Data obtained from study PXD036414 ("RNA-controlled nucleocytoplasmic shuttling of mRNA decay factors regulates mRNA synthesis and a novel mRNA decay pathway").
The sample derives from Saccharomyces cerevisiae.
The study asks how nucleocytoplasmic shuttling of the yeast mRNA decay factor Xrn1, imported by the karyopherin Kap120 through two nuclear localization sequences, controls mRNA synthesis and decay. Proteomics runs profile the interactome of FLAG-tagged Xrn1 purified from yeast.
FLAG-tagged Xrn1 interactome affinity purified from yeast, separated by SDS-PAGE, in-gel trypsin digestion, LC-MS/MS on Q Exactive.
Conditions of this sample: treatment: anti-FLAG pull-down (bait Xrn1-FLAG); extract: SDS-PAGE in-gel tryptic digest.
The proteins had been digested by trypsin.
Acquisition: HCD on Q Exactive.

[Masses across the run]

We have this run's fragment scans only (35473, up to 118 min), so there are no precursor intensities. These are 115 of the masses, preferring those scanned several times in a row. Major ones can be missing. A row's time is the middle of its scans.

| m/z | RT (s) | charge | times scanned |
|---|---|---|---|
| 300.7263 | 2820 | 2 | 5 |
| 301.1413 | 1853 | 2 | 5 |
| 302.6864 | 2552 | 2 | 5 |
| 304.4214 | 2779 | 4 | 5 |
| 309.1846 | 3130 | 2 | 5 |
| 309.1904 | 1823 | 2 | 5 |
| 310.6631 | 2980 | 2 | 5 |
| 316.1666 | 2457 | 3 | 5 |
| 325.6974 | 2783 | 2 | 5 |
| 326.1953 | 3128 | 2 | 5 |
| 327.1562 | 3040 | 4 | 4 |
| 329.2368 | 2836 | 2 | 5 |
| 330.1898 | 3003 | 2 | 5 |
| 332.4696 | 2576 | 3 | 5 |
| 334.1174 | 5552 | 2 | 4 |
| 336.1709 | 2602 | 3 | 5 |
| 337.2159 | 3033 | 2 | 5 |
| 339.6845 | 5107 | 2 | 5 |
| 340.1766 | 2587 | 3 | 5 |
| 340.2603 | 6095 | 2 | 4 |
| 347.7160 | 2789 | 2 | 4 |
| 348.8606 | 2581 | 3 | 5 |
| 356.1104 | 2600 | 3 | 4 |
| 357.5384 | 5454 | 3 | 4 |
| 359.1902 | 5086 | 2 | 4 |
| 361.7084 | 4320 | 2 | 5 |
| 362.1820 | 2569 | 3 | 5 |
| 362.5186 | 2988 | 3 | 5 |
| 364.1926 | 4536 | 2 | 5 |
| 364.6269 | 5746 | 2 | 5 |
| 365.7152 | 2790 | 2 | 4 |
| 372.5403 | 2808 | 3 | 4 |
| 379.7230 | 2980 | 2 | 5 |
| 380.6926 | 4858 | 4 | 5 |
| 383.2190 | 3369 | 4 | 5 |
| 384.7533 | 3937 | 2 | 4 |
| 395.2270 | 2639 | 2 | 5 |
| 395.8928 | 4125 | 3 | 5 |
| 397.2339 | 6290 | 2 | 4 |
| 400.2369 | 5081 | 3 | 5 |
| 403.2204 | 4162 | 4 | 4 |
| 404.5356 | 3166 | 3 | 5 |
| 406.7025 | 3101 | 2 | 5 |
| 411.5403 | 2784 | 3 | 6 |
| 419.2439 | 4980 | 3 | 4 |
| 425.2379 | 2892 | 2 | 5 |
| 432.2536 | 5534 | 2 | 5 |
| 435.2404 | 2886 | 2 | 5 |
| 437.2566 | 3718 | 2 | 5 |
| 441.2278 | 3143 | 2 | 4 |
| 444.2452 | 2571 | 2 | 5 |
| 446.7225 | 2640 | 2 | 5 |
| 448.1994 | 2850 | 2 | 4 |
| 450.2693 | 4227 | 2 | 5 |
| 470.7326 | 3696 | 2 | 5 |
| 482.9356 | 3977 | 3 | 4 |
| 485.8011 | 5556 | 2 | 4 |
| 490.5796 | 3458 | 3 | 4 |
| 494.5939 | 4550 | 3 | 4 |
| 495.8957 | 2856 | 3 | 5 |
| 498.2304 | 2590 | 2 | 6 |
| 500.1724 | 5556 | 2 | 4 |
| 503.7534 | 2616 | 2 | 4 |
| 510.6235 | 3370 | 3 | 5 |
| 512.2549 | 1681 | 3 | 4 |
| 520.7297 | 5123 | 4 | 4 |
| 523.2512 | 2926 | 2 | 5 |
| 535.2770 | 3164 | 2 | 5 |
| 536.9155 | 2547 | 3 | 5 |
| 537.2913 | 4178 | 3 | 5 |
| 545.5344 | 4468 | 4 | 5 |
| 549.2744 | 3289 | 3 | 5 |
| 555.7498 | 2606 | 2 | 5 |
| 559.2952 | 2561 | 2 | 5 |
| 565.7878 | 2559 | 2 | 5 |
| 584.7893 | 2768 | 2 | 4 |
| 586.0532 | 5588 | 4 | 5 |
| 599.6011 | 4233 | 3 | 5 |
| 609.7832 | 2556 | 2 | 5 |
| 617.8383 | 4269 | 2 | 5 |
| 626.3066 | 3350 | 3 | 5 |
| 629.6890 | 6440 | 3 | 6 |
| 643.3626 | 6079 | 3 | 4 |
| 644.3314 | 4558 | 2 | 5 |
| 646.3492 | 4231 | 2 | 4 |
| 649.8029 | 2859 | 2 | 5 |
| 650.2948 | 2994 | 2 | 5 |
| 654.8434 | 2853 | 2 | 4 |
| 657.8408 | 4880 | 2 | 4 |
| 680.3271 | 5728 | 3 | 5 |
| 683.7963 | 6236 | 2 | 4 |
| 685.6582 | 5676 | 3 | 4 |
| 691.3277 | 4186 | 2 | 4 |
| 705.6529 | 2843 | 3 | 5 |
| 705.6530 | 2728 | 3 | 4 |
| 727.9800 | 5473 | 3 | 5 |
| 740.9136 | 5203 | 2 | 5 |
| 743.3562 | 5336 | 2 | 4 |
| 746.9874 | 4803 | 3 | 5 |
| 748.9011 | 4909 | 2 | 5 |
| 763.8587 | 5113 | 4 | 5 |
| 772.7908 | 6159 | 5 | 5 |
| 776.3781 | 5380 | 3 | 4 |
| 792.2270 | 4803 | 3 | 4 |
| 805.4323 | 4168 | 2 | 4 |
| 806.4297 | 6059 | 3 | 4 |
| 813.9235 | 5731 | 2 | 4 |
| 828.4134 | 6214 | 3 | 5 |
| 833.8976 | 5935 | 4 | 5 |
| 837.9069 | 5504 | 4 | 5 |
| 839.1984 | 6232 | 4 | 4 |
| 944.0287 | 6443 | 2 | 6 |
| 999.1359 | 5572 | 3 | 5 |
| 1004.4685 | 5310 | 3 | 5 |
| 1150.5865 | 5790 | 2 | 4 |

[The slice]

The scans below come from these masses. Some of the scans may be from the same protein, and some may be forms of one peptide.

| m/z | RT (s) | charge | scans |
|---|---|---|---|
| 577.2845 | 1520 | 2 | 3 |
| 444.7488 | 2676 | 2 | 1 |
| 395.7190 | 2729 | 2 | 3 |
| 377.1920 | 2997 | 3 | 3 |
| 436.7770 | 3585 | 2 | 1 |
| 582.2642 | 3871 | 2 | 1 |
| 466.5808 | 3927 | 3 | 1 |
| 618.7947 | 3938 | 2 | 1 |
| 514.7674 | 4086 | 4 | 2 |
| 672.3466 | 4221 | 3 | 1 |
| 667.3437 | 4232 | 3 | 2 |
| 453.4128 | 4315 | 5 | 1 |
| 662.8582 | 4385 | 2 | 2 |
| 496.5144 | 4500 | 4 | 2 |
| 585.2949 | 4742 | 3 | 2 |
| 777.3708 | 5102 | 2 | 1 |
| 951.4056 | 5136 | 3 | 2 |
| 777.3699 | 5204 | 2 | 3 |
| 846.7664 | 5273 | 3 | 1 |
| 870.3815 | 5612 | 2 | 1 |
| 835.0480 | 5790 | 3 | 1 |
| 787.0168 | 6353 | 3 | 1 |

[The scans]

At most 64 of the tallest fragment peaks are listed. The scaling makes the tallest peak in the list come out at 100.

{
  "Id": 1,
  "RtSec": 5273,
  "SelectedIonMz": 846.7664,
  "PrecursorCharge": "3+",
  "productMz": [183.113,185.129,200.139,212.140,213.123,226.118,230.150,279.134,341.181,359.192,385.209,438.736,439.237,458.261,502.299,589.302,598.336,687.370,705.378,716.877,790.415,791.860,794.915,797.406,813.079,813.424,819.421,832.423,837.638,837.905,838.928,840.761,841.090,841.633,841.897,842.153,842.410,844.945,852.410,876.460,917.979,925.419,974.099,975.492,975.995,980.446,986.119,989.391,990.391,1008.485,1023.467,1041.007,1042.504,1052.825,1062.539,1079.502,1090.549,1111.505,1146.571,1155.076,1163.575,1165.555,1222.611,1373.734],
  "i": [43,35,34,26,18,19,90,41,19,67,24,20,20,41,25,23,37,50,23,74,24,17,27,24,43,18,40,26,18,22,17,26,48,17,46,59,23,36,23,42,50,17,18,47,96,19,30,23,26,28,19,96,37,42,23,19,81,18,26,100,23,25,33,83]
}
Plausible peptides:
1) TKEVMDFVNTPLTDKTTDEVVR | firm, 99%
From: RNA polymerase-associated protein RTF1 (RTF1, P53064)
Ion assignments: 502.299 [y4], 819.421 [y7], 1062.539 [y9], 1163.575 [y10], 1373.734 [y12], 687.370 [y12 2+], 794.915 [y14 2+], 917.979 [y16 2+], 975.492 [y17 2+], 1041.007 [y18 2+], 1090.549 [y19 2+], 1155.076 [y20 2+], 813.079 [y21 3+], 230.150 [b2], 359.192 [b3], 458.261 [b4], 589.302 [b5], 1165.555 [b10], 1146.571 [y10-NH3], 212.140 [b2-H2O], 213.123 [b2-NH3], 341.181 [b3-H2O], 840.761 [p-H2O 3+], 841.090 [p-NH3 3+], 975.995 [y17 2+ M+1]

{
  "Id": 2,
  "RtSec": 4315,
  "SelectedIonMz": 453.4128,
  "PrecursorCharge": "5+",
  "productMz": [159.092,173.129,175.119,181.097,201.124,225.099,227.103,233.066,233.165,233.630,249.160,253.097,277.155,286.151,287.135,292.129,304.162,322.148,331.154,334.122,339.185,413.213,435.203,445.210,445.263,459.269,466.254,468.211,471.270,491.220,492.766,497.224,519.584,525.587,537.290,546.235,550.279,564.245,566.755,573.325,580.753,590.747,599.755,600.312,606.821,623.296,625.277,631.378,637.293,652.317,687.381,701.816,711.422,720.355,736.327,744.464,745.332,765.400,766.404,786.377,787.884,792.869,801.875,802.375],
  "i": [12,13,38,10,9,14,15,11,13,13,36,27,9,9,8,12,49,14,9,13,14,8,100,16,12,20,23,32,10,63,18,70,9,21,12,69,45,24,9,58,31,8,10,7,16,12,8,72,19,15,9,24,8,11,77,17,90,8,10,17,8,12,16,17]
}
Plausible peptides:
1) YKDESDREHLESLPEMER | firm, 99%
From: RNA polymerase-associated protein RTF1 (RTF1, P53064)
Ion assignments: 175.119 [y1], 304.162 [y2], 435.203 [y3], 564.245 [y4], 331.154 [y5 2+], 580.753 [b9 2+], 637.293 [b10 2+], 701.816 [b11 2+], 468.211 [b11 3+], 745.332 [b12 2+], 497.224 [b12 3+], 801.875 [b13 2+], 286.151 [y2-H2O], 287.135 [y2-NH3], 546.235 [y4-H2O], 322.148 [y5-H2O 2+], 736.327 [b12-H2O 2+], 792.869 [b13-H2O 2+], 173.129 [internal SL-CO], 201.124 [internal SL], 227.103 [internal PE], 802.375 [b13 2+ M+1]

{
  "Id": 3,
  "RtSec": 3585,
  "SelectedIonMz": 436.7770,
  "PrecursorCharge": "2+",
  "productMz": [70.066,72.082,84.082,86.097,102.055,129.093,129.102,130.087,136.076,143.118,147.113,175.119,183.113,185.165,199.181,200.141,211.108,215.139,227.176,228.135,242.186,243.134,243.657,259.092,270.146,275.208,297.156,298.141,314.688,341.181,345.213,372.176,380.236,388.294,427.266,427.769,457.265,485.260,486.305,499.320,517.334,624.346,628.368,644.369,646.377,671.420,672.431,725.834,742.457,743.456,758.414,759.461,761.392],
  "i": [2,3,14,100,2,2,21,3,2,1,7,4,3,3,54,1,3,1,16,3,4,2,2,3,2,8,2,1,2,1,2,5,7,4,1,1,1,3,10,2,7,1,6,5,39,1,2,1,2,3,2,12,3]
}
Plausible peptides:
1) LLEEIKK | firm, 99%
From: Nucleolar protein 58 (NOP58, Q12499)
Ion assignments: 147.113 [y1], 275.208 [y2], 388.294 [y3], 517.334 [y4], 646.377 [y5], 759.461 [y6], 380.236 [y6 2+], 227.176 [b2], 485.260 [b4], 129.102 [y1-H2O], 130.087 [y1-NH3], 499.320 [y4-H2O], 628.368 [y5-H2O], 314.688 [y5-H2O 2+], 199.181 [a2], 457.265 [a4], 427.769 [p-H2O 2+], 215.139 [internal LE-CO], 242.186 [internal IK], 243.134 [internal LE], 259.092 [internal EE], 372.176 [internal LEE], 84.082 [imm(K-NH3)], 86.097 [imm(L/I)], 102.055 [imm(E)]

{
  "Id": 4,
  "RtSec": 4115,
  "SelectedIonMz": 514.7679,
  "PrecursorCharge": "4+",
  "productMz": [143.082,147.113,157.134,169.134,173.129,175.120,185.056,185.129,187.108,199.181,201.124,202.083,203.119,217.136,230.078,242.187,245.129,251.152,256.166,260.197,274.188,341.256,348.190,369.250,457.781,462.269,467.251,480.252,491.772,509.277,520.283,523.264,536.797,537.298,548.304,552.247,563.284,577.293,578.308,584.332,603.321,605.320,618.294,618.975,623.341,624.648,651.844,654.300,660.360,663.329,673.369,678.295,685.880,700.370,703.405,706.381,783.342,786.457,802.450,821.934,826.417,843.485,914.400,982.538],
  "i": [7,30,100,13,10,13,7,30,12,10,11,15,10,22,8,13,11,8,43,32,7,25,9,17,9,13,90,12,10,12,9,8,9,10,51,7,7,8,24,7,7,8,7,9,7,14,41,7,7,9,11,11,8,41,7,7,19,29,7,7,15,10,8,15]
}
Plausible peptides:
1) ALDNSQM[Oxidation]IK[Carbamidomethyl]PSLHSLSNK | speculative, 30%
From: RNA polymerase-associated protein RTF1 (RTF1, P53064), if the peptide is right
Ion assignments: 147.113 [y1], 348.190 [y3], 548.304 [y5], 982.538 [y9], 491.772 [y9 2+], 584.332 [y10 2+], 821.934 [y14 2+], 624.648 [y16 3+], 185.129 [b2], 577.293 [b10-H2O 2+], 157.134 [a2]

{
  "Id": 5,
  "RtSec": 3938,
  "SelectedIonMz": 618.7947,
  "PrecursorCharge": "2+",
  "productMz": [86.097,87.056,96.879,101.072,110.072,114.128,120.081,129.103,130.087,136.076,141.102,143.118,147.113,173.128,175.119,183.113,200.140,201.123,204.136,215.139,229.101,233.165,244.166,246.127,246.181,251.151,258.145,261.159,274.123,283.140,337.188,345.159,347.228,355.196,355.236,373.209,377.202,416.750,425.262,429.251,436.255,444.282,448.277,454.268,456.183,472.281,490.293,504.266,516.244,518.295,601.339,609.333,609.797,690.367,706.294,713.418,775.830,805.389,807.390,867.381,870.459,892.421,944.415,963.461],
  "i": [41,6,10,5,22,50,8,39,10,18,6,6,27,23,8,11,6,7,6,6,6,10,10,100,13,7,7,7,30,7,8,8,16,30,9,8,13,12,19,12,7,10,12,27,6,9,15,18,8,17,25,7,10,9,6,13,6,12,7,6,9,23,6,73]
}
Plausible peptides:
1) C[Carbamidomethyl]IASDAELTEK | firm, 99%
From: tRNA ligase (TRL1, P09880)
Ion assignments: 147.113 [y1], 377.202 [y3], 490.293 [y4], 690.367 [y6], 805.389 [y7], 892.421 [y8], 963.461 [y9], 274.123 [b2], 345.159 [b3], 129.103 [y1-H2O], 130.087 [y1-NH3], 258.145 [y2-H2O], 472.281 [y4-H2O], 246.127 [a2], 86.097 [imm(L/I)]

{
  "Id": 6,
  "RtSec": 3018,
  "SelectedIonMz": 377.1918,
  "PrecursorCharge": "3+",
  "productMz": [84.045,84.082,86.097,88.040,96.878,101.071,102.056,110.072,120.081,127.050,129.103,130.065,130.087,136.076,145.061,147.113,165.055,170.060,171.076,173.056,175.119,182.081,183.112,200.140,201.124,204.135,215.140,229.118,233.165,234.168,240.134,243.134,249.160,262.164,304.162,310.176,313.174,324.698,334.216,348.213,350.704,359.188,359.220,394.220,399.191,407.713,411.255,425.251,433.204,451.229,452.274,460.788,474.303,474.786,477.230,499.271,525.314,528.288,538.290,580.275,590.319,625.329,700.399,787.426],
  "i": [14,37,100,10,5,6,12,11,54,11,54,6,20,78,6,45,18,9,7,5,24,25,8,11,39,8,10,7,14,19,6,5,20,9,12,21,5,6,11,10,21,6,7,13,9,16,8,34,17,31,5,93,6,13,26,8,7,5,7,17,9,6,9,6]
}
Plausible peptides: unassigned

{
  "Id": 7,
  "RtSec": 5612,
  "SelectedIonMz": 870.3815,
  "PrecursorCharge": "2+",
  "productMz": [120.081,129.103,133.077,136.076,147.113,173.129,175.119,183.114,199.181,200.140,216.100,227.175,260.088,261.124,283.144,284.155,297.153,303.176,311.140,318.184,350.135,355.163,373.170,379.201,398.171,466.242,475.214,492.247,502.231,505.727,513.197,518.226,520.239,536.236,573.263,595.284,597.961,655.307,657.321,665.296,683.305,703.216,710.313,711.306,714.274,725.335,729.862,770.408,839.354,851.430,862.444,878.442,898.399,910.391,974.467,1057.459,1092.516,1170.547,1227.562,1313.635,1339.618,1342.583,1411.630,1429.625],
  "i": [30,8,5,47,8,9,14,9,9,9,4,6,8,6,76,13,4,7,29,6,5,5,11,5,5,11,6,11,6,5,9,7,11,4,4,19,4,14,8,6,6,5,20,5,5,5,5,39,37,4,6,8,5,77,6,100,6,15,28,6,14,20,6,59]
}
Plausible peptides:
1) YFSDGLFAEDEYQR | firm, 99%
From: RNA polymerase-associated protein RTF1 (RTF1, P53064)
Ion assignments: 175.119 [y1], 303.176 [y2], 466.242 [y3], 595.284 [y4], 710.313 [y5], 839.354 [y6], 910.391 [y7], 1057.459 [y8], 1170.547 [y9], 1227.562 [y10], 1342.583 [y11], 1429.625 [y12], 311.140 [b2], 398.171 [b3], 513.197 [b4], 683.305 [b6], 665.296 [b6-H2O], 283.144 [a2], 655.307 [a6], 260.088 [internal SDG], 318.184 [internal GLF], 350.135 [internal FSD], 373.170 [internal SDGL], 120.081 [imm(F)], 136.076 [imm(Y)]

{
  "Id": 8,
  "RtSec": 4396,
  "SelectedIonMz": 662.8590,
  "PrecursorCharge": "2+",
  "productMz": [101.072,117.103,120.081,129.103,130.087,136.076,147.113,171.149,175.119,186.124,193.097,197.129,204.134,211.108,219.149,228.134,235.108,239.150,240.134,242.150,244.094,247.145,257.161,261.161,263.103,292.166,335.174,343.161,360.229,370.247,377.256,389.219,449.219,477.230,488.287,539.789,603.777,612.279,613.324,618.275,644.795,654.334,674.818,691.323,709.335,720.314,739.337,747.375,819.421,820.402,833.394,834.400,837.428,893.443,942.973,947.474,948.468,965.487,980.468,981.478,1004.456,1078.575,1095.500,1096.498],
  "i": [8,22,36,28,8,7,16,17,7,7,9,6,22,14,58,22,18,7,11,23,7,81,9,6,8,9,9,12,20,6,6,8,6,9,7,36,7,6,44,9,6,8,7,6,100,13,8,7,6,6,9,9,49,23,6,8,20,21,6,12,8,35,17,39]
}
Plausible peptides:
1) VFLQKPYNMGK | firm, 99%
From: RNA polymerase-associated protein RTF1 (RTF1, P53064)
Ion assignments: 147.113 [y1], 204.134 [y2], 335.174 [y3], 449.219 [y4], 612.279 [y5], 709.335 [y6], 837.428 [y7], 965.487 [y8], 1078.575 [y9], 539.789 [y9 2+], 613.324 [y10 2+], 247.145 [b2], 360.229 [b3], 488.287 [b4], 129.103 [y1-H2O], 130.087 [y1-NH3], 186.124 [y2-H2O], 820.402 [y7-NH3], 948.468 [y8-NH3], 219.149 [a2], 242.150 [internal LQ], 257.161 [internal QK], 261.161 [internal FL], 370.247 [internal LQK], 389.219 [internal FLQ], 101.072 [imm(Q)], 120.081 [imm(F)], 136.076 [imm(Y)]
Probably co-isolated: VQDFLNENDTK, charge 2, m/z 661.82; its peaks: 228.134 [b2], 343.161 [b3], 477.230 [y4], 720.314 [y6], 980.468 [y8], 1095.500 [y9]

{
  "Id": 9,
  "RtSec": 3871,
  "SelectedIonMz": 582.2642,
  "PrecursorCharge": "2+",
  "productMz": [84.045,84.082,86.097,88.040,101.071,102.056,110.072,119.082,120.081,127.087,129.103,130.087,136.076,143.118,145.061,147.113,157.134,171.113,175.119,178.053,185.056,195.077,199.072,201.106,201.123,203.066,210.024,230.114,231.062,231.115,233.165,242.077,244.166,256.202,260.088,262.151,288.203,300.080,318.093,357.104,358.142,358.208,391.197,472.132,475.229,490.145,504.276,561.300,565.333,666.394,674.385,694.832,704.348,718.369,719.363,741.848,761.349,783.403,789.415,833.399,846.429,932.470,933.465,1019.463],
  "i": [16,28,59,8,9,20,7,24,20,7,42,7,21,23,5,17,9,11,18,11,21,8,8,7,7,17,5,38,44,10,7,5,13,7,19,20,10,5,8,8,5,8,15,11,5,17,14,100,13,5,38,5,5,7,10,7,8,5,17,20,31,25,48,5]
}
Plausible peptides:
1) DDSGDIGLESR | firm, 99%
From: Nucleolar protein 58 (NOP58, Q12499)
Ion assignments: 175.119 [y1], 262.151 [y2], 391.197 [y3], 504.276 [y4], 561.300 [y5], 674.385 [y6], 789.415 [y7], 846.429 [y8], 933.465 [y9], 231.062 [b2], 318.093 [b3], 490.145 [b5], 300.080 [b3-H2O], 357.104 [b4-H2O], 472.132 [b5-H2O], 88.040 [a1], 203.066 [a2], 143.118 [internal IG-CO], 145.061 [internal SG], 171.113 [internal IG], 242.077 [internal DSG-H2O], 260.088 [internal DSG], 84.045 [imm(E-H2O)], 86.097 [imm(L/I)], 102.056 [imm(E)]

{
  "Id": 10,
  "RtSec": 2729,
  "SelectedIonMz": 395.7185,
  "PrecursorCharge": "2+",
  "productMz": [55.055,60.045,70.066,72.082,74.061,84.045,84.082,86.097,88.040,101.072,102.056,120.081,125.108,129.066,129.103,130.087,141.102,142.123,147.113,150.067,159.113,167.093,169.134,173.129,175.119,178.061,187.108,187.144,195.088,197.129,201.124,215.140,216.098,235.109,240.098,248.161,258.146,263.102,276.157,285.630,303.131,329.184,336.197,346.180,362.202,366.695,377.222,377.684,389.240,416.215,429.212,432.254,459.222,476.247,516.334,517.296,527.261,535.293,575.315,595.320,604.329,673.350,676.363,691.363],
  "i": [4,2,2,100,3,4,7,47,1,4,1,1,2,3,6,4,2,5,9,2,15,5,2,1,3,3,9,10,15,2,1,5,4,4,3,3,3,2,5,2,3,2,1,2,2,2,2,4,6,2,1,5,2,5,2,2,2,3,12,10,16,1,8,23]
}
Plausible peptides:
1) VSSQLEK | firm, 99%
From: Nucleolar protein 58 (NOP58, Q12499)
Ion assignments: 147.113 [y1], 276.157 [y2], 389.240 [y3], 517.296 [y4], 604.329 [y5], 691.363 [y6], 187.108 [b2], 129.103 [y1-H2O], 130.087 [y1-NH3], 258.146 [y2-H2O], 673.350 [y6-H2O], 159.113 [a2], 216.098 [internal SQ], 303.131 [internal SSQ], 329.184 [internal SQL], 416.215 [internal SSQL], 60.045 [imm(S)], 72.082 [imm(V)], 84.045 [imm(E-H2O)], 84.082 [imm(K-NH3)], 86.097 [imm(L/I)], 101.072 [imm(Q)], 102.056 [imm(E)]

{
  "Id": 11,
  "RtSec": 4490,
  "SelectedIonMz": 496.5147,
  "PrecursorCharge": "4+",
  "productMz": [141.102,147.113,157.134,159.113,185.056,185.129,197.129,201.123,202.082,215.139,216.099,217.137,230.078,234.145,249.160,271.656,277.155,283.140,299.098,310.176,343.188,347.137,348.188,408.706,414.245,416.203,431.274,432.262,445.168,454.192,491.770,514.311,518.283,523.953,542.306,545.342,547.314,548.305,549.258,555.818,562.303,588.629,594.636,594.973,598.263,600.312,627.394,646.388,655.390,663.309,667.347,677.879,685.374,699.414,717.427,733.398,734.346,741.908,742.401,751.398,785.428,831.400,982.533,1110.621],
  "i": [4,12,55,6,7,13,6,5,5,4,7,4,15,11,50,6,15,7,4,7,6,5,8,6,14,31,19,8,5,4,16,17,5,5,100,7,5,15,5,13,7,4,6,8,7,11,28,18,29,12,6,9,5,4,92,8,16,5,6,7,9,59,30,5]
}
Plausible peptides:
1) ALDNSQMIKPSLHSLSNK | firm, 99%
From: RNA polymerase-associated protein RTF1 (RTF1, P53064)
Ion assignments: 147.113 [y1], 348.188 [y3], 548.305 [y5], 343.188 [y6 2+], 982.533 [y9], 491.770 [y9 2+], 1110.621 [y10], 555.818 [y10 2+], 677.879 [y12 2+], 741.908 [y13 2+], 785.428 [y14 2+], 523.953 [y14 3+], 600.312 [y16 3+], 185.129 [b2], 667.347 [y6-H2O], 733.398 [y13-NH3 2+], 157.134 [a2], 347.137 [internal SQM], 445.168 [internal DNSQ]

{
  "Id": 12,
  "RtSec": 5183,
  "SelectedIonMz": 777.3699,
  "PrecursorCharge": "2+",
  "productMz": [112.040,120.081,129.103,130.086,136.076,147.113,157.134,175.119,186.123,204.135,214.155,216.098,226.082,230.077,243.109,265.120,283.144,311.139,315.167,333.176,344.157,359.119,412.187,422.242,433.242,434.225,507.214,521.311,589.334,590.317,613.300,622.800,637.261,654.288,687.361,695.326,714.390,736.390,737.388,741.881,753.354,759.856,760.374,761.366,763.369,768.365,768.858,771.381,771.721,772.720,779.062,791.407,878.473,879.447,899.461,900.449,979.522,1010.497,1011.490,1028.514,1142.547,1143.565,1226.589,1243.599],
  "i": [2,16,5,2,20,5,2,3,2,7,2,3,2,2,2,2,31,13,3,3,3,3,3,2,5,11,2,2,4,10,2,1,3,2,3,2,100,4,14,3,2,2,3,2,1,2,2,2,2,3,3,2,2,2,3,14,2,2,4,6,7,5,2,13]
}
Plausible peptides:
1) FYTNQYFGVTQ[Deamidated]GK | firm, 99%
From: RNA polymerase-associated protein RTF1 (RTF1, P53064)
Ion assignments: 147.113 [y1], 204.135 [y2], 333.176 [y3], 434.225 [y4], 590.317 [y6], 737.388 [y7], 900.449 [y8], 1028.514 [y9], 1142.547 [y10], 1243.599 [y11], 311.139 [b2], 412.187 [b3], 654.288 [b5], 129.103 [y1-H2O], 130.086 [y1-NH3], 186.123 [y2-H2O], 315.167 [y3-H2O], 1010.497 [y9-H2O], 1011.490 [y9-NH3], 613.300 [y11-H2O 2+], 695.326 [y12-NH3 2+], 637.261 [b5-NH3], 283.144 [a2], 768.365 [p-H2O 2+], 768.858 [p-NH3 2+], 216.098 [internal TN], 243.109 [internal NQ], 265.120 [internal YT], 344.157 [internal TNQ], 120.081 [imm(F)], 136.076 [imm(Y)]

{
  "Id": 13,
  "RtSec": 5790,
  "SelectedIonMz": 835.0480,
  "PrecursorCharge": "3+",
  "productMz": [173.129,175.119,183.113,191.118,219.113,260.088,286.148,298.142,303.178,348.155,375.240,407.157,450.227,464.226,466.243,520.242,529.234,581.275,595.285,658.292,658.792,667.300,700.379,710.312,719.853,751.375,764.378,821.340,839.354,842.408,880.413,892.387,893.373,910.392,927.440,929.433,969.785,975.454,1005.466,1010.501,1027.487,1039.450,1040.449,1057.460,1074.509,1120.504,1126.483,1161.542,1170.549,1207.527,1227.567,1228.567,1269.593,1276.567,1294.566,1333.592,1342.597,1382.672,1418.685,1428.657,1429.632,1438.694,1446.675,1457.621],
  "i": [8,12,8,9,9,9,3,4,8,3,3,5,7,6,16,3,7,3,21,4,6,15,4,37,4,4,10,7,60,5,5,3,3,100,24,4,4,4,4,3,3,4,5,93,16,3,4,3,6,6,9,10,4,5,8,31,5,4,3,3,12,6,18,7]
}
Against scan 7, the neutral mass is about 763.37 Da heavier. Shared peaks include that scan's y5, y6, y7, y8, y9, y10, y11 and y12. Shifted by that mass: scan 7's b2 to 1074.509 (b8 here), b3 to 1161.542 (b9 here), b4 to 1276.567 (b10 here), b6 to 1446.675 (b12 here).
Plausible peptides:
1) KVFQM[Oxidation]NYFSDGLFAEDEYQR | firm, 99%
From: RNA polymerase-associated protein RTF1 (RTF1, P53064)
Ion assignments: 175.119 [y1], 303.178 [y2], 466.243 [y3], 595.285 [y4], 710.312 [y5], 839.354 [y6], 910.392 [y7], 1057.460 [y8], 529.234 [y8 2+], 1170.549 [y9], 1227.567 [y10], 1342.597 [y11], 1429.632 [y12], 375.240 [b3], 764.378 [b6], 927.440 [b7], 464.226 [b7 2+], 1074.509 [b8], 1161.542 [b9], 581.275 [b9 2+], 1276.567 [b10], 1333.592 [b11], 667.300 [b11 2+], 1446.675 [b12], 286.148 [y2-NH3], 821.340 [y6-H2O], 892.387 [y7-H2O], 893.373 [y7-NH3], 1039.450 [y8-H2O], 700.379 [b6-CH4SO], 1269.593 [b11-CH4SO], 658.292 [b11-H2O 2+], 658.792 [b11-NH3 2+], 1382.672 [b12-CH4SO], 1428.657 [b12-H2O], 1418.685 [a12], 191.118 [internal FA-CO], 219.113 [internal FA], 260.088 [internal SDG], 348.155 [internal FAE], 407.157 [internal FSDG], 1040.449 [y8-H2O M+1], 1228.567 [y10 M+1]

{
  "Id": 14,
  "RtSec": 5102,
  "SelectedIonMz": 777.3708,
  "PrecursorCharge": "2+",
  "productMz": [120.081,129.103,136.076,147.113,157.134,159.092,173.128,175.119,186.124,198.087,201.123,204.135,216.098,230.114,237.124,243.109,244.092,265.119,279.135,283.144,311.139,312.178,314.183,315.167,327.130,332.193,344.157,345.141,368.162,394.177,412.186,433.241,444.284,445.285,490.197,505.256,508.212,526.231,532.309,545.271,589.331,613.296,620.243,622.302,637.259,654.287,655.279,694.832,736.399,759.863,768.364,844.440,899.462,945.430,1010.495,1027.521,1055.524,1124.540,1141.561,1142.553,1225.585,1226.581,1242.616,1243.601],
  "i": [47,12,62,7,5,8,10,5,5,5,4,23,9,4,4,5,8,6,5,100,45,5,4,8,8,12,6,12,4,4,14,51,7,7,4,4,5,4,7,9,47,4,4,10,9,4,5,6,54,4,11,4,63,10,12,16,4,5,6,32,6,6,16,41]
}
Same precursor as scan 12. A modification may sit on another residue here, which would move the fragments between the two sites. The peaks in common include scan 12's b2, b3, y1, y2, y10 and y11.
Plausible peptides:
1) FYTN[Deamidated]QYFGVTQGK | fair, 65%
2) FYTNQYFGVTQGK with an M+1 precursor | speculative, 30%
Either deamidation, or the instrument picked a heavier isotope.
From: RNA polymerase-associated protein RTF1 (RTF1, P53064)
Ion assignments (best match): 147.113 [y1], 204.135 [y2], 332.193 [y3], 433.241 [y4], 532.309 [y5], 589.331 [y6], 736.399 [y7], 899.462 [y8], 1027.521 [y9], 1142.553 [y10], 1243.601 [y11], 622.302 [y11 2+], 311.139 [b2], 412.186 [b3], 655.279 [b5], 129.103 [y1-H2O], 186.124 [y2-H2O], 314.183 [y3-H2O], 315.167 [y3-NH3], 1010.495 [y9-NH3], 505.256 [y9-H2O 2+], 1124.540 [y10-H2O], 1225.585 [y11-H2O], 1226.581 [y11-NH3], 613.296 [y11-H2O 2+], 694.832 [y12-H2O 2+], 394.177 [b3-H2O], 637.259 [b5-H2O], 283.144 [a2], 768.364 [p-H2O 2+], 173.128 [internal VT-CO], 201.123 [internal VT], 216.098 [internal N[Deamidated]Q-CO], 230.114 [internal TQ], 237.124 [internal YT-CO], 244.092 [internal N[Deamidated]Q], 265.119 [internal YT], 327.130 [internal TN[Deamidated]Q-H2O], 345.141 [internal TN[Deamidated]Q], 368.162 [internal YFG], 120.081 [imm(F)], 136.076 [imm(Y)]

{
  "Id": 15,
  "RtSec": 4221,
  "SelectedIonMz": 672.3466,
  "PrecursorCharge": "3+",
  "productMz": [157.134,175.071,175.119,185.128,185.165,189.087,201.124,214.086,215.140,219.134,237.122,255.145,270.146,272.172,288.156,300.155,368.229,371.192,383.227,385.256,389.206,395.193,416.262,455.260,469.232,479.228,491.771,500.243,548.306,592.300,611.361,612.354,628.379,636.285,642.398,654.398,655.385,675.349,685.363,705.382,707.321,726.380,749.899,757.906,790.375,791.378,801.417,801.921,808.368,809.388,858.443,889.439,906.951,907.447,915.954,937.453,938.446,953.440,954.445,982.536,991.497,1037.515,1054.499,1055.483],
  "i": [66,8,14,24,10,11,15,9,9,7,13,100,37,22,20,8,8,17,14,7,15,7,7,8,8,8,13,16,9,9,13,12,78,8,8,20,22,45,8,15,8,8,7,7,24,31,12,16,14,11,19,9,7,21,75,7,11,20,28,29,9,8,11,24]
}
Plausible peptides:
1) ALDNSQM[Dioxidation]IKPSLHSLSNK | tentative, 40%
From: RNA polymerase-associated protein RTF1 (RTF1, P53064), if the peptide is right
Ion assignments: 548.306 [y5], 685.363 [y6], 982.536 [y9], 491.771 [y9 2+], 612.354 [y11 2+], 757.906 [y13 2+], 801.417 [y14 2+], 858.443 [y15 2+], 915.954 [y16 2+], 185.128 [b2], 300.155 [b3], 906.951 [y16-H2O 2+], 907.447 [y16-NH3 2+], 157.134 [a2], 270.146 [internal SLS-H2O], 288.156 [internal SLS], 801.921 [y14 2+ M+1]

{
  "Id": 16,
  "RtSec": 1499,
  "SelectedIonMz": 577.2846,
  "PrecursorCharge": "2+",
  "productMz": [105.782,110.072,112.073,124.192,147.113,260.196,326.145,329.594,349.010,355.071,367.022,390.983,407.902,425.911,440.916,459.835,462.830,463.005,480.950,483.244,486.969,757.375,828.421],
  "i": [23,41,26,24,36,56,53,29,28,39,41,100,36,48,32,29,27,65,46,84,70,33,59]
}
Plausible peptides:
1) STHATGHSDIK | firm, 99%
From: RNA polymerase-associated protein RTF1 (RTF1, P53064)
Ion assignments: 147.113 [y1], 260.196 [y2], 828.421 [y8], 483.244 [y9 2+], 326.145 [b3], 110.072 [imm(H)]

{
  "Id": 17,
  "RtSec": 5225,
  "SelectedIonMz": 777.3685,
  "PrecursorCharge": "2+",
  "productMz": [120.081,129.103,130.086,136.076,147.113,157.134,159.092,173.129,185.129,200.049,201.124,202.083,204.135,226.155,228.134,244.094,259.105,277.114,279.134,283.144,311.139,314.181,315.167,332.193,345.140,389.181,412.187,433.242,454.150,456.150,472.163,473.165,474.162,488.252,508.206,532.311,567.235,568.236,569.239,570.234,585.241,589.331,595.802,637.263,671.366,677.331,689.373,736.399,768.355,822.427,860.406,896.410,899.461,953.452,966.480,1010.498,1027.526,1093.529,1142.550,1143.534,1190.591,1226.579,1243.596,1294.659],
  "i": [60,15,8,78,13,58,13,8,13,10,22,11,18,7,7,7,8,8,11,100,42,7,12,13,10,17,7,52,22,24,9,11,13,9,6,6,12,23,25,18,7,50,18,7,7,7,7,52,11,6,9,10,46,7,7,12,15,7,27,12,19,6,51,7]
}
Same precursor as scan 12. A modification may sit on another residue here, which would move the fragments between the two sites. The peaks in common include that scan's b2, b3, y1, y2, y10 and y11.
Plausible peptides:
1) FYTN[Deamidated]QYFGVTQGK | firm, 98%
From: RNA polymerase-associated protein RTF1 (RTF1, P53064)
Ion assignments: 147.113 [y1], 204.135 [y2], 332.193 [y3], 433.242 [y4], 532.311 [y5], 589.331 [y6], 736.399 [y7], 899.461 [y8], 1027.526 [y9], 1142.550 [y10], 1243.596 [y11], 311.139 [b2], 412.187 [b3], 129.103 [y1-H2O], 130.086 [y1-NH3], 314.181 [y3-H2O], 315.167 [y3-NH3], 1010.498 [y9-NH3], 1226.579 [y11-NH3], 637.263 [b5-H2O], 283.144 [a2], 768.355 [p-H2O 2+], 173.129 [internal VT-CO], 201.124 [internal VT], 244.094 [internal N[Deamidated]Q], 345.140 [internal TN[Deamidated]Q], 508.206 [internal YTN[Deamidated]Q], 120.081 [imm(F)], 136.076 [imm(Y)]

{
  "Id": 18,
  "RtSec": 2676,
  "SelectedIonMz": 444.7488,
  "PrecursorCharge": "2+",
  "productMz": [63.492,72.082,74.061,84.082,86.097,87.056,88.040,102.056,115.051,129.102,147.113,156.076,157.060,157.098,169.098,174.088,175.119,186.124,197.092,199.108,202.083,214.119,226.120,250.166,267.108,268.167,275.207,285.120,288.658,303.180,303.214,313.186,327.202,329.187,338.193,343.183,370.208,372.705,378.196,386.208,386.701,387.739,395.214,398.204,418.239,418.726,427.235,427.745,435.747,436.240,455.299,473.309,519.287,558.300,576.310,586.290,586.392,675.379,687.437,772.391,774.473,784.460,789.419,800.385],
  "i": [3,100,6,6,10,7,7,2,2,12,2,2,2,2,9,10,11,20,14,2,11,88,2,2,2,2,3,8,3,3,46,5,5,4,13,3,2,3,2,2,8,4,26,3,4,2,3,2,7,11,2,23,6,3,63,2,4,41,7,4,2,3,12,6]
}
Plausible peptides:
1) VNVGTDKR | firm, 99%
From: RNA polymerase-associated protein RTF1 (RTF1, P53064)
Ion assignments: 175.119 [y1], 303.214 [y2], 418.239 [y3], 519.287 [y4], 576.310 [y5], 288.658 [y5 2+], 675.379 [y6], 338.193 [y6 2+], 789.419 [y7], 395.214 [y7 2+], 214.119 [b2], 313.186 [b3], 370.208 [b4], 558.300 [y5-H2O], 329.187 [y6-H2O 2+], 772.391 [y7-NH3], 386.208 [y7-H2O 2+], 386.701 [y7-NH3 2+], 197.092 [b2-NH3], 186.124 [a2], 435.747 [p-H2O 2+], 436.240 [p-NH3 2+], 129.102 [internal VG-CO], 157.098 [internal VG], 72.082 [imm(V)], 74.061 [imm(T)], 84.082 [imm(K-NH3)], 87.056 [imm(N)], 88.040 [imm(D)]

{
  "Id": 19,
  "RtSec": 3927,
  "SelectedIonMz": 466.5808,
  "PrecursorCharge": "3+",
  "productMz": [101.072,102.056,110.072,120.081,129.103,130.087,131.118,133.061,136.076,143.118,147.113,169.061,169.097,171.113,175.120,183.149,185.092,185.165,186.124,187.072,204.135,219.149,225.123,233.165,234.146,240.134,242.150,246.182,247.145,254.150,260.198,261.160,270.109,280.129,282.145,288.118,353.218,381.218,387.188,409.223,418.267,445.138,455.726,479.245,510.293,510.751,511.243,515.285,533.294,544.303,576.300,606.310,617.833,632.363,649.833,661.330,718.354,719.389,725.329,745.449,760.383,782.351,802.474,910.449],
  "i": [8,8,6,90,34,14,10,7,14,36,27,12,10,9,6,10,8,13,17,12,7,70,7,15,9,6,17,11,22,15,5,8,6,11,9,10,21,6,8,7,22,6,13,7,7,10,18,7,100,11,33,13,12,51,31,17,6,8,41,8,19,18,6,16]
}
Relative to scan 8, this peptide measures about 73.02 Da heavier. Shared peaks include that scan's b2, y1 and y2. Moved by the same mass, divided by the ion's charge: scan 8's y7 to 910.449, y9 2+ to 576.300, y10 2+ to 649.833.
Plausible peptides:
1) VFLQK[Carbamidomethyl]PYNM[Oxidation]GK | fair, 70%
From: RNA polymerase-associated protein RTF1 (RTF1, P53064), if the peptide is right
Ion assignments: 147.113 [y1], 204.135 [y2], 725.329 [y6], 910.449 [y7], 455.726 [y7 2+], 576.300 [y9 2+], 649.833 [y10 2+], 247.145 [b2], 129.103 [y1-H2O], 130.087 [y1-NH3], 186.124 [y2-H2O], 661.330 [y6-CH4SO], 511.243 [y8-NH3 2+], 544.303 [y9-CH4SO 2+], 617.833 [y10-CH4SO 2+], 515.285 [b8-H2O 2+], 219.149 [a2], 101.072 [imm(Q)], 120.081 [imm(F)], 136.076 [imm(Y)]

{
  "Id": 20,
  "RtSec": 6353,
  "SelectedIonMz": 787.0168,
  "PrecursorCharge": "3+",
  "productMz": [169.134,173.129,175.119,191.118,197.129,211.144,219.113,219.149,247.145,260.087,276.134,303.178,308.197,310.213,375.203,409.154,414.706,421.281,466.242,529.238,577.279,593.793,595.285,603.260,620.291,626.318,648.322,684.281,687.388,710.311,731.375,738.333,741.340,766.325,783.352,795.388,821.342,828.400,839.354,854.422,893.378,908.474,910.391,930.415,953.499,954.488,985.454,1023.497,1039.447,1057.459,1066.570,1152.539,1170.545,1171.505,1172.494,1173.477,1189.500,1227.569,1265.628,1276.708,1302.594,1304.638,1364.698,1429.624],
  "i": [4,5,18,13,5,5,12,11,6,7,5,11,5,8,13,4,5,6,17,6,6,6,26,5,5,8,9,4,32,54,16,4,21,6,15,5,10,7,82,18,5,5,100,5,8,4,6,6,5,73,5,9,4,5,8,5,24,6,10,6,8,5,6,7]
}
Compared with scan 7, this peptide measures about 619.28 Da heavier. The peaks in common include scan 7's y4, y5, y6, y7, y8, y9, y10 and y12. Moved by the same mass: scan 7's b2 to 930.415 (b7 here), b6 to 1302.594 (b11 here).
Plausible peptides:
1) VFQMNYFSDGLFAEDEYQR | firm, 99%
From: RNA polymerase-associated protein RTF1 (RTF1, P53064)
Ion assignments: 175.119 [y1], 303.178 [y2], 466.242 [y3], 595.285 [y4], 710.311 [y5], 839.354 [y6], 910.391 [y7], 1057.459 [y8], 529.238 [y8 2+], 1170.545 [y9], 1227.569 [y10], 1429.624 [y12], 247.145 [b2], 375.203 [b3], 620.291 [b5], 783.352 [b6], 930.415 [b7], 1189.500 [b10], 1302.594 [b11], 577.279 [y4-H2O], 821.342 [y6-H2O], 1039.447 [y8-H2O], 1152.539 [y9-H2O], 603.260 [b5-NH3], 766.325 [b6-NH3], 219.149 [a2], 191.118 [internal FA-CO], 219.113 [internal FA], 260.087 [internal SDG], 276.134 [internal FQ], 409.154 [internal MNY]

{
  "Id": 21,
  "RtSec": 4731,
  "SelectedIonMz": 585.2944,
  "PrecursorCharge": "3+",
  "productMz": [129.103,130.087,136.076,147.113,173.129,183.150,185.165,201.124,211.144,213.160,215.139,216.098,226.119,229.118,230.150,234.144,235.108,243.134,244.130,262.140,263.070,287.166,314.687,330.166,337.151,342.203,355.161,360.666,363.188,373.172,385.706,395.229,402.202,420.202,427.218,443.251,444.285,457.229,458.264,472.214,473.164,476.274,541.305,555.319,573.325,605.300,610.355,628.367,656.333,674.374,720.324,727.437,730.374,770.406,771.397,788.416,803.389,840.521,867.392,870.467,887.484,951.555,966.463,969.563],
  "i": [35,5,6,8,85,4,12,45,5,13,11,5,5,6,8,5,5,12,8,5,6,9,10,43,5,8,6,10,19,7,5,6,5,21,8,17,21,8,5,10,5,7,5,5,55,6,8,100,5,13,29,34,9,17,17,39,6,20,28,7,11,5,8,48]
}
Plausible peptides:
1) TKEVM[Oxidation]DFVNTPLTDK | firm, 99%
From: RNA polymerase-associated protein RTF1 (RTF1, P53064)
Ion assignments: 147.113 [y1], 262.140 [y2], 363.188 [y3], 476.274 [y4], 573.325 [y5], 287.166 [y5 2+], 674.374 [y6], 788.416 [y7], 887.484 [y8], 230.150 [b2], 458.264 [b4], 605.300 [b5], 720.324 [b6], 360.666 [b6 2+], 867.392 [b7], 966.463 [b8], 129.103 [y1-H2O], 130.087 [y1-NH3], 244.130 [y2-H2O], 555.319 [y5-H2O], 770.406 [y7-H2O], 385.706 [y7-H2O 2+], 803.389 [b7-CH4SO], 330.166 [internal LTD], 427.218 [internal PLTD]

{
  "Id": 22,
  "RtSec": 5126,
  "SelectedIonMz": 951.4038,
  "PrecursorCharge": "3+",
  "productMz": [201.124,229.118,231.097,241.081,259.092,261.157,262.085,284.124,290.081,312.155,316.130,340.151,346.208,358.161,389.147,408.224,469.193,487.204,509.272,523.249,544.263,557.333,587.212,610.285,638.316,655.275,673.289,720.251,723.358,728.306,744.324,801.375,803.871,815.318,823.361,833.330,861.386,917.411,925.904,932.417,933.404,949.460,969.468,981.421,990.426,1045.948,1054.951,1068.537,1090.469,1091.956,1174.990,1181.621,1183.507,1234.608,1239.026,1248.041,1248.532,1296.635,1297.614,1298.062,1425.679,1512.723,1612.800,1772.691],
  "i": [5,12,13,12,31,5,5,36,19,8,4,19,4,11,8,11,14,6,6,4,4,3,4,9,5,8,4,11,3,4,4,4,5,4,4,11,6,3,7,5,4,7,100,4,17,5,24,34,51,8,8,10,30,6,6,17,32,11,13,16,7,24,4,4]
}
Plausible peptides:
1) EEVEWAEEEDEQDREPEISDFNK | firm, 99%
From: RNA polymerase-associated protein RTF1 (RTF1, P53064)
Ion assignments: 261.157 [y2], 408.224 [y3], 523.249 [y4], 610.285 [y5], 949.460 [y8], 1234.608 [y10], 803.871 [y13 2+], 861.386 [y14 2+], 925.904 [y15 2+], 990.426 [y16 2+], 1054.951 [y17 2+], 1090.469 [y18 2+], 1183.507 [y19 2+], 1248.041 [y20 2+], 259.092 [b2], 358.161 [b3], 487.204 [b4], 673.289 [b5], 744.324 [b6], 981.421 [y16-H2O 2+], 1045.948 [y17-H2O 2+], 1174.990 [y19-NH3 2+], 1239.026 [y20-H2O 2+], 241.081 [b2-H2O], 340.151 [b3-H2O], 469.193 [b4-H2O], 655.275 [b5-H2O], 231.097 [a2], 201.124 [internal IS], 229.118 [internal EV], 316.130 [internal EW], 1248.532 [y20 2+ M+1]

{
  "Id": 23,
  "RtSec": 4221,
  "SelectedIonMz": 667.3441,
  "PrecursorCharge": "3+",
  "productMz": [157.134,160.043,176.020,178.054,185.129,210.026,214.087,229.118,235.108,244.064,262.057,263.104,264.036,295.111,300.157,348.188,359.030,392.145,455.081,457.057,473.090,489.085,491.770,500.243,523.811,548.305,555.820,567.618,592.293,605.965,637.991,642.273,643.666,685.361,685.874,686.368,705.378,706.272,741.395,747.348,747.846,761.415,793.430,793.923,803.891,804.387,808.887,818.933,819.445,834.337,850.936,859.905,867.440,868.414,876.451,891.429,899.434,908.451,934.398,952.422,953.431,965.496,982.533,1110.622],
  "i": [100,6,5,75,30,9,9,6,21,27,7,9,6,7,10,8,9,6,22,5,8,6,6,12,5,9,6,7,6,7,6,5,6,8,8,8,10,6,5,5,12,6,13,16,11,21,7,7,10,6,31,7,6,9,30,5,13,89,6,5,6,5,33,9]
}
Relative to scan 11, the neutral mass is about 16.98 Da heavier. Shared peaks include scan 11's b2, y3, y5, y9, y9 2+, y10 and y10 2+. Shifted by that mass, divided by the ion's charge: scan 11's y16 3+ to 605.965.
Plausible peptides:
1) ALDN[Deamidated]SQM[Oxidation]IKPSLHSLSNK | fair, 75%
2) ALDNSQ[Deamidated]M[Oxidation]IKPSLHSLSNK | speculative, 20%
Too few site-determining ions to place the modification firmly.
From: RNA polymerase-associated protein RTF1 (RTF1, P53064)
Ion assignments (best match): 348.188 [y3], 548.305 [y5], 685.361 [y6], 982.533 [y9], 491.770 [y9 2+], 1110.622 [y10], 555.820 [y10 2+], 685.874 [y12 2+], 793.430 [y14 2+], 850.936 [y15 2+], 908.451 [y16 2+], 605.965 [y16 3+], 643.666 [y17 3+], 185.129 [b2], 300.157 [b3], 965.496 [y9-NH3], 741.395 [y13-NH3 2+], 818.933 [y15-CH4SO 2+], 876.451 [y16-CH4SO 2+], 157.134 [a2], 229.118 [internal LD]

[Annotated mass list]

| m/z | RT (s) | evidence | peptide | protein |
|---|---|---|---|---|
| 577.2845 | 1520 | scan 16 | STHATGHSDIK | RTF1 |
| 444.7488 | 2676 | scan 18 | VNVGTDKR | RTF1 |
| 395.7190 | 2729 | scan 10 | VSSQLEK | NOP58 |
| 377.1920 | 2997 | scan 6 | not assigned | - |
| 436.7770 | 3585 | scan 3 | LLEEIKK | NOP58 |
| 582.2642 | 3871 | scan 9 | DDSGDIGLESR | NOP58 |
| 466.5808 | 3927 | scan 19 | VFLQK[Carbamidomethyl]PYNM[Oxidation]GK (uncertain) | RTF1, if the peptide is right |
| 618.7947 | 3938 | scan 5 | C[Carbamidomethyl]IASDAELTEK | TRL1 |
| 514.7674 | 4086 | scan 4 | ALDNSQM[Oxidation]IK[Carbamidomethyl]PSLHSLSNK (only a guess) | RTF1, if the peptide is right |
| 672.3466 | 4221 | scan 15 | ALDNSQM[Dioxidation]IKPSLHSLSNK (only a guess) | RTF1, if the peptide is right |
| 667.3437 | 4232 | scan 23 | ALDN[Deamidated]SQM[Oxidation]IKPSLHSLSNK (site uncertain) | RTF1 |
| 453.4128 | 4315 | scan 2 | YKDESDREHLESLPEMER | RTF1 |
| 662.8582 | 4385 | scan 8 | VFLQKPYNMGK | RTF1 |
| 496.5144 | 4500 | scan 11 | ALDNSQMIKPSLHSLSNK | RTF1 |
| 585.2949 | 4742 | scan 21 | TKEVM[Oxidation]DFVNTPLTDK | RTF1 |
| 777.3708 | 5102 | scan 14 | FYTN[Deamidated]QYFGVTQGK (uncertain) | RTF1 |
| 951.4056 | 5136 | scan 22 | EEVEWAEEEDEQDREPEISDFNK | RTF1 |
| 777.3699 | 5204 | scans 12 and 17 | FYTNQYFGVTQ[Deamidated]GK | RTF1 |
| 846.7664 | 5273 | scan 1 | TKEVMDFVNTPLTDKTTDEVVR | RTF1 |
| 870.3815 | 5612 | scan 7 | YFSDGLFAEDEYQR | RTF1 |
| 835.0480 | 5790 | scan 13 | KVFQM[Oxidation]NYFSDGLFAEDEYQR | RTF1 |
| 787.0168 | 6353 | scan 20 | VFQMNYFSDGLFAEDEYQR | RTF1 |

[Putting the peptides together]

- Scans 1, 2, 7, 8, 11, 12, 13, 14, 16, 17, 18, 20, 21, 22 and 23: 12 peptides of RNA polymerase-associated protein RTF1 (RTF1, P53064). These scans cover residues 86-103, 152-162, 224-246, 274-281, 295-318, 321-340 and 344-383 of its 558 residues. Scans 4, 15 and 19 may belong here too.
- Scans 3, 9 and 10: 3 peptides of Nucleolar protein 58 (NOP58, Q12499). These scans cover residues 68-81 and 381-391 of its 511 residues.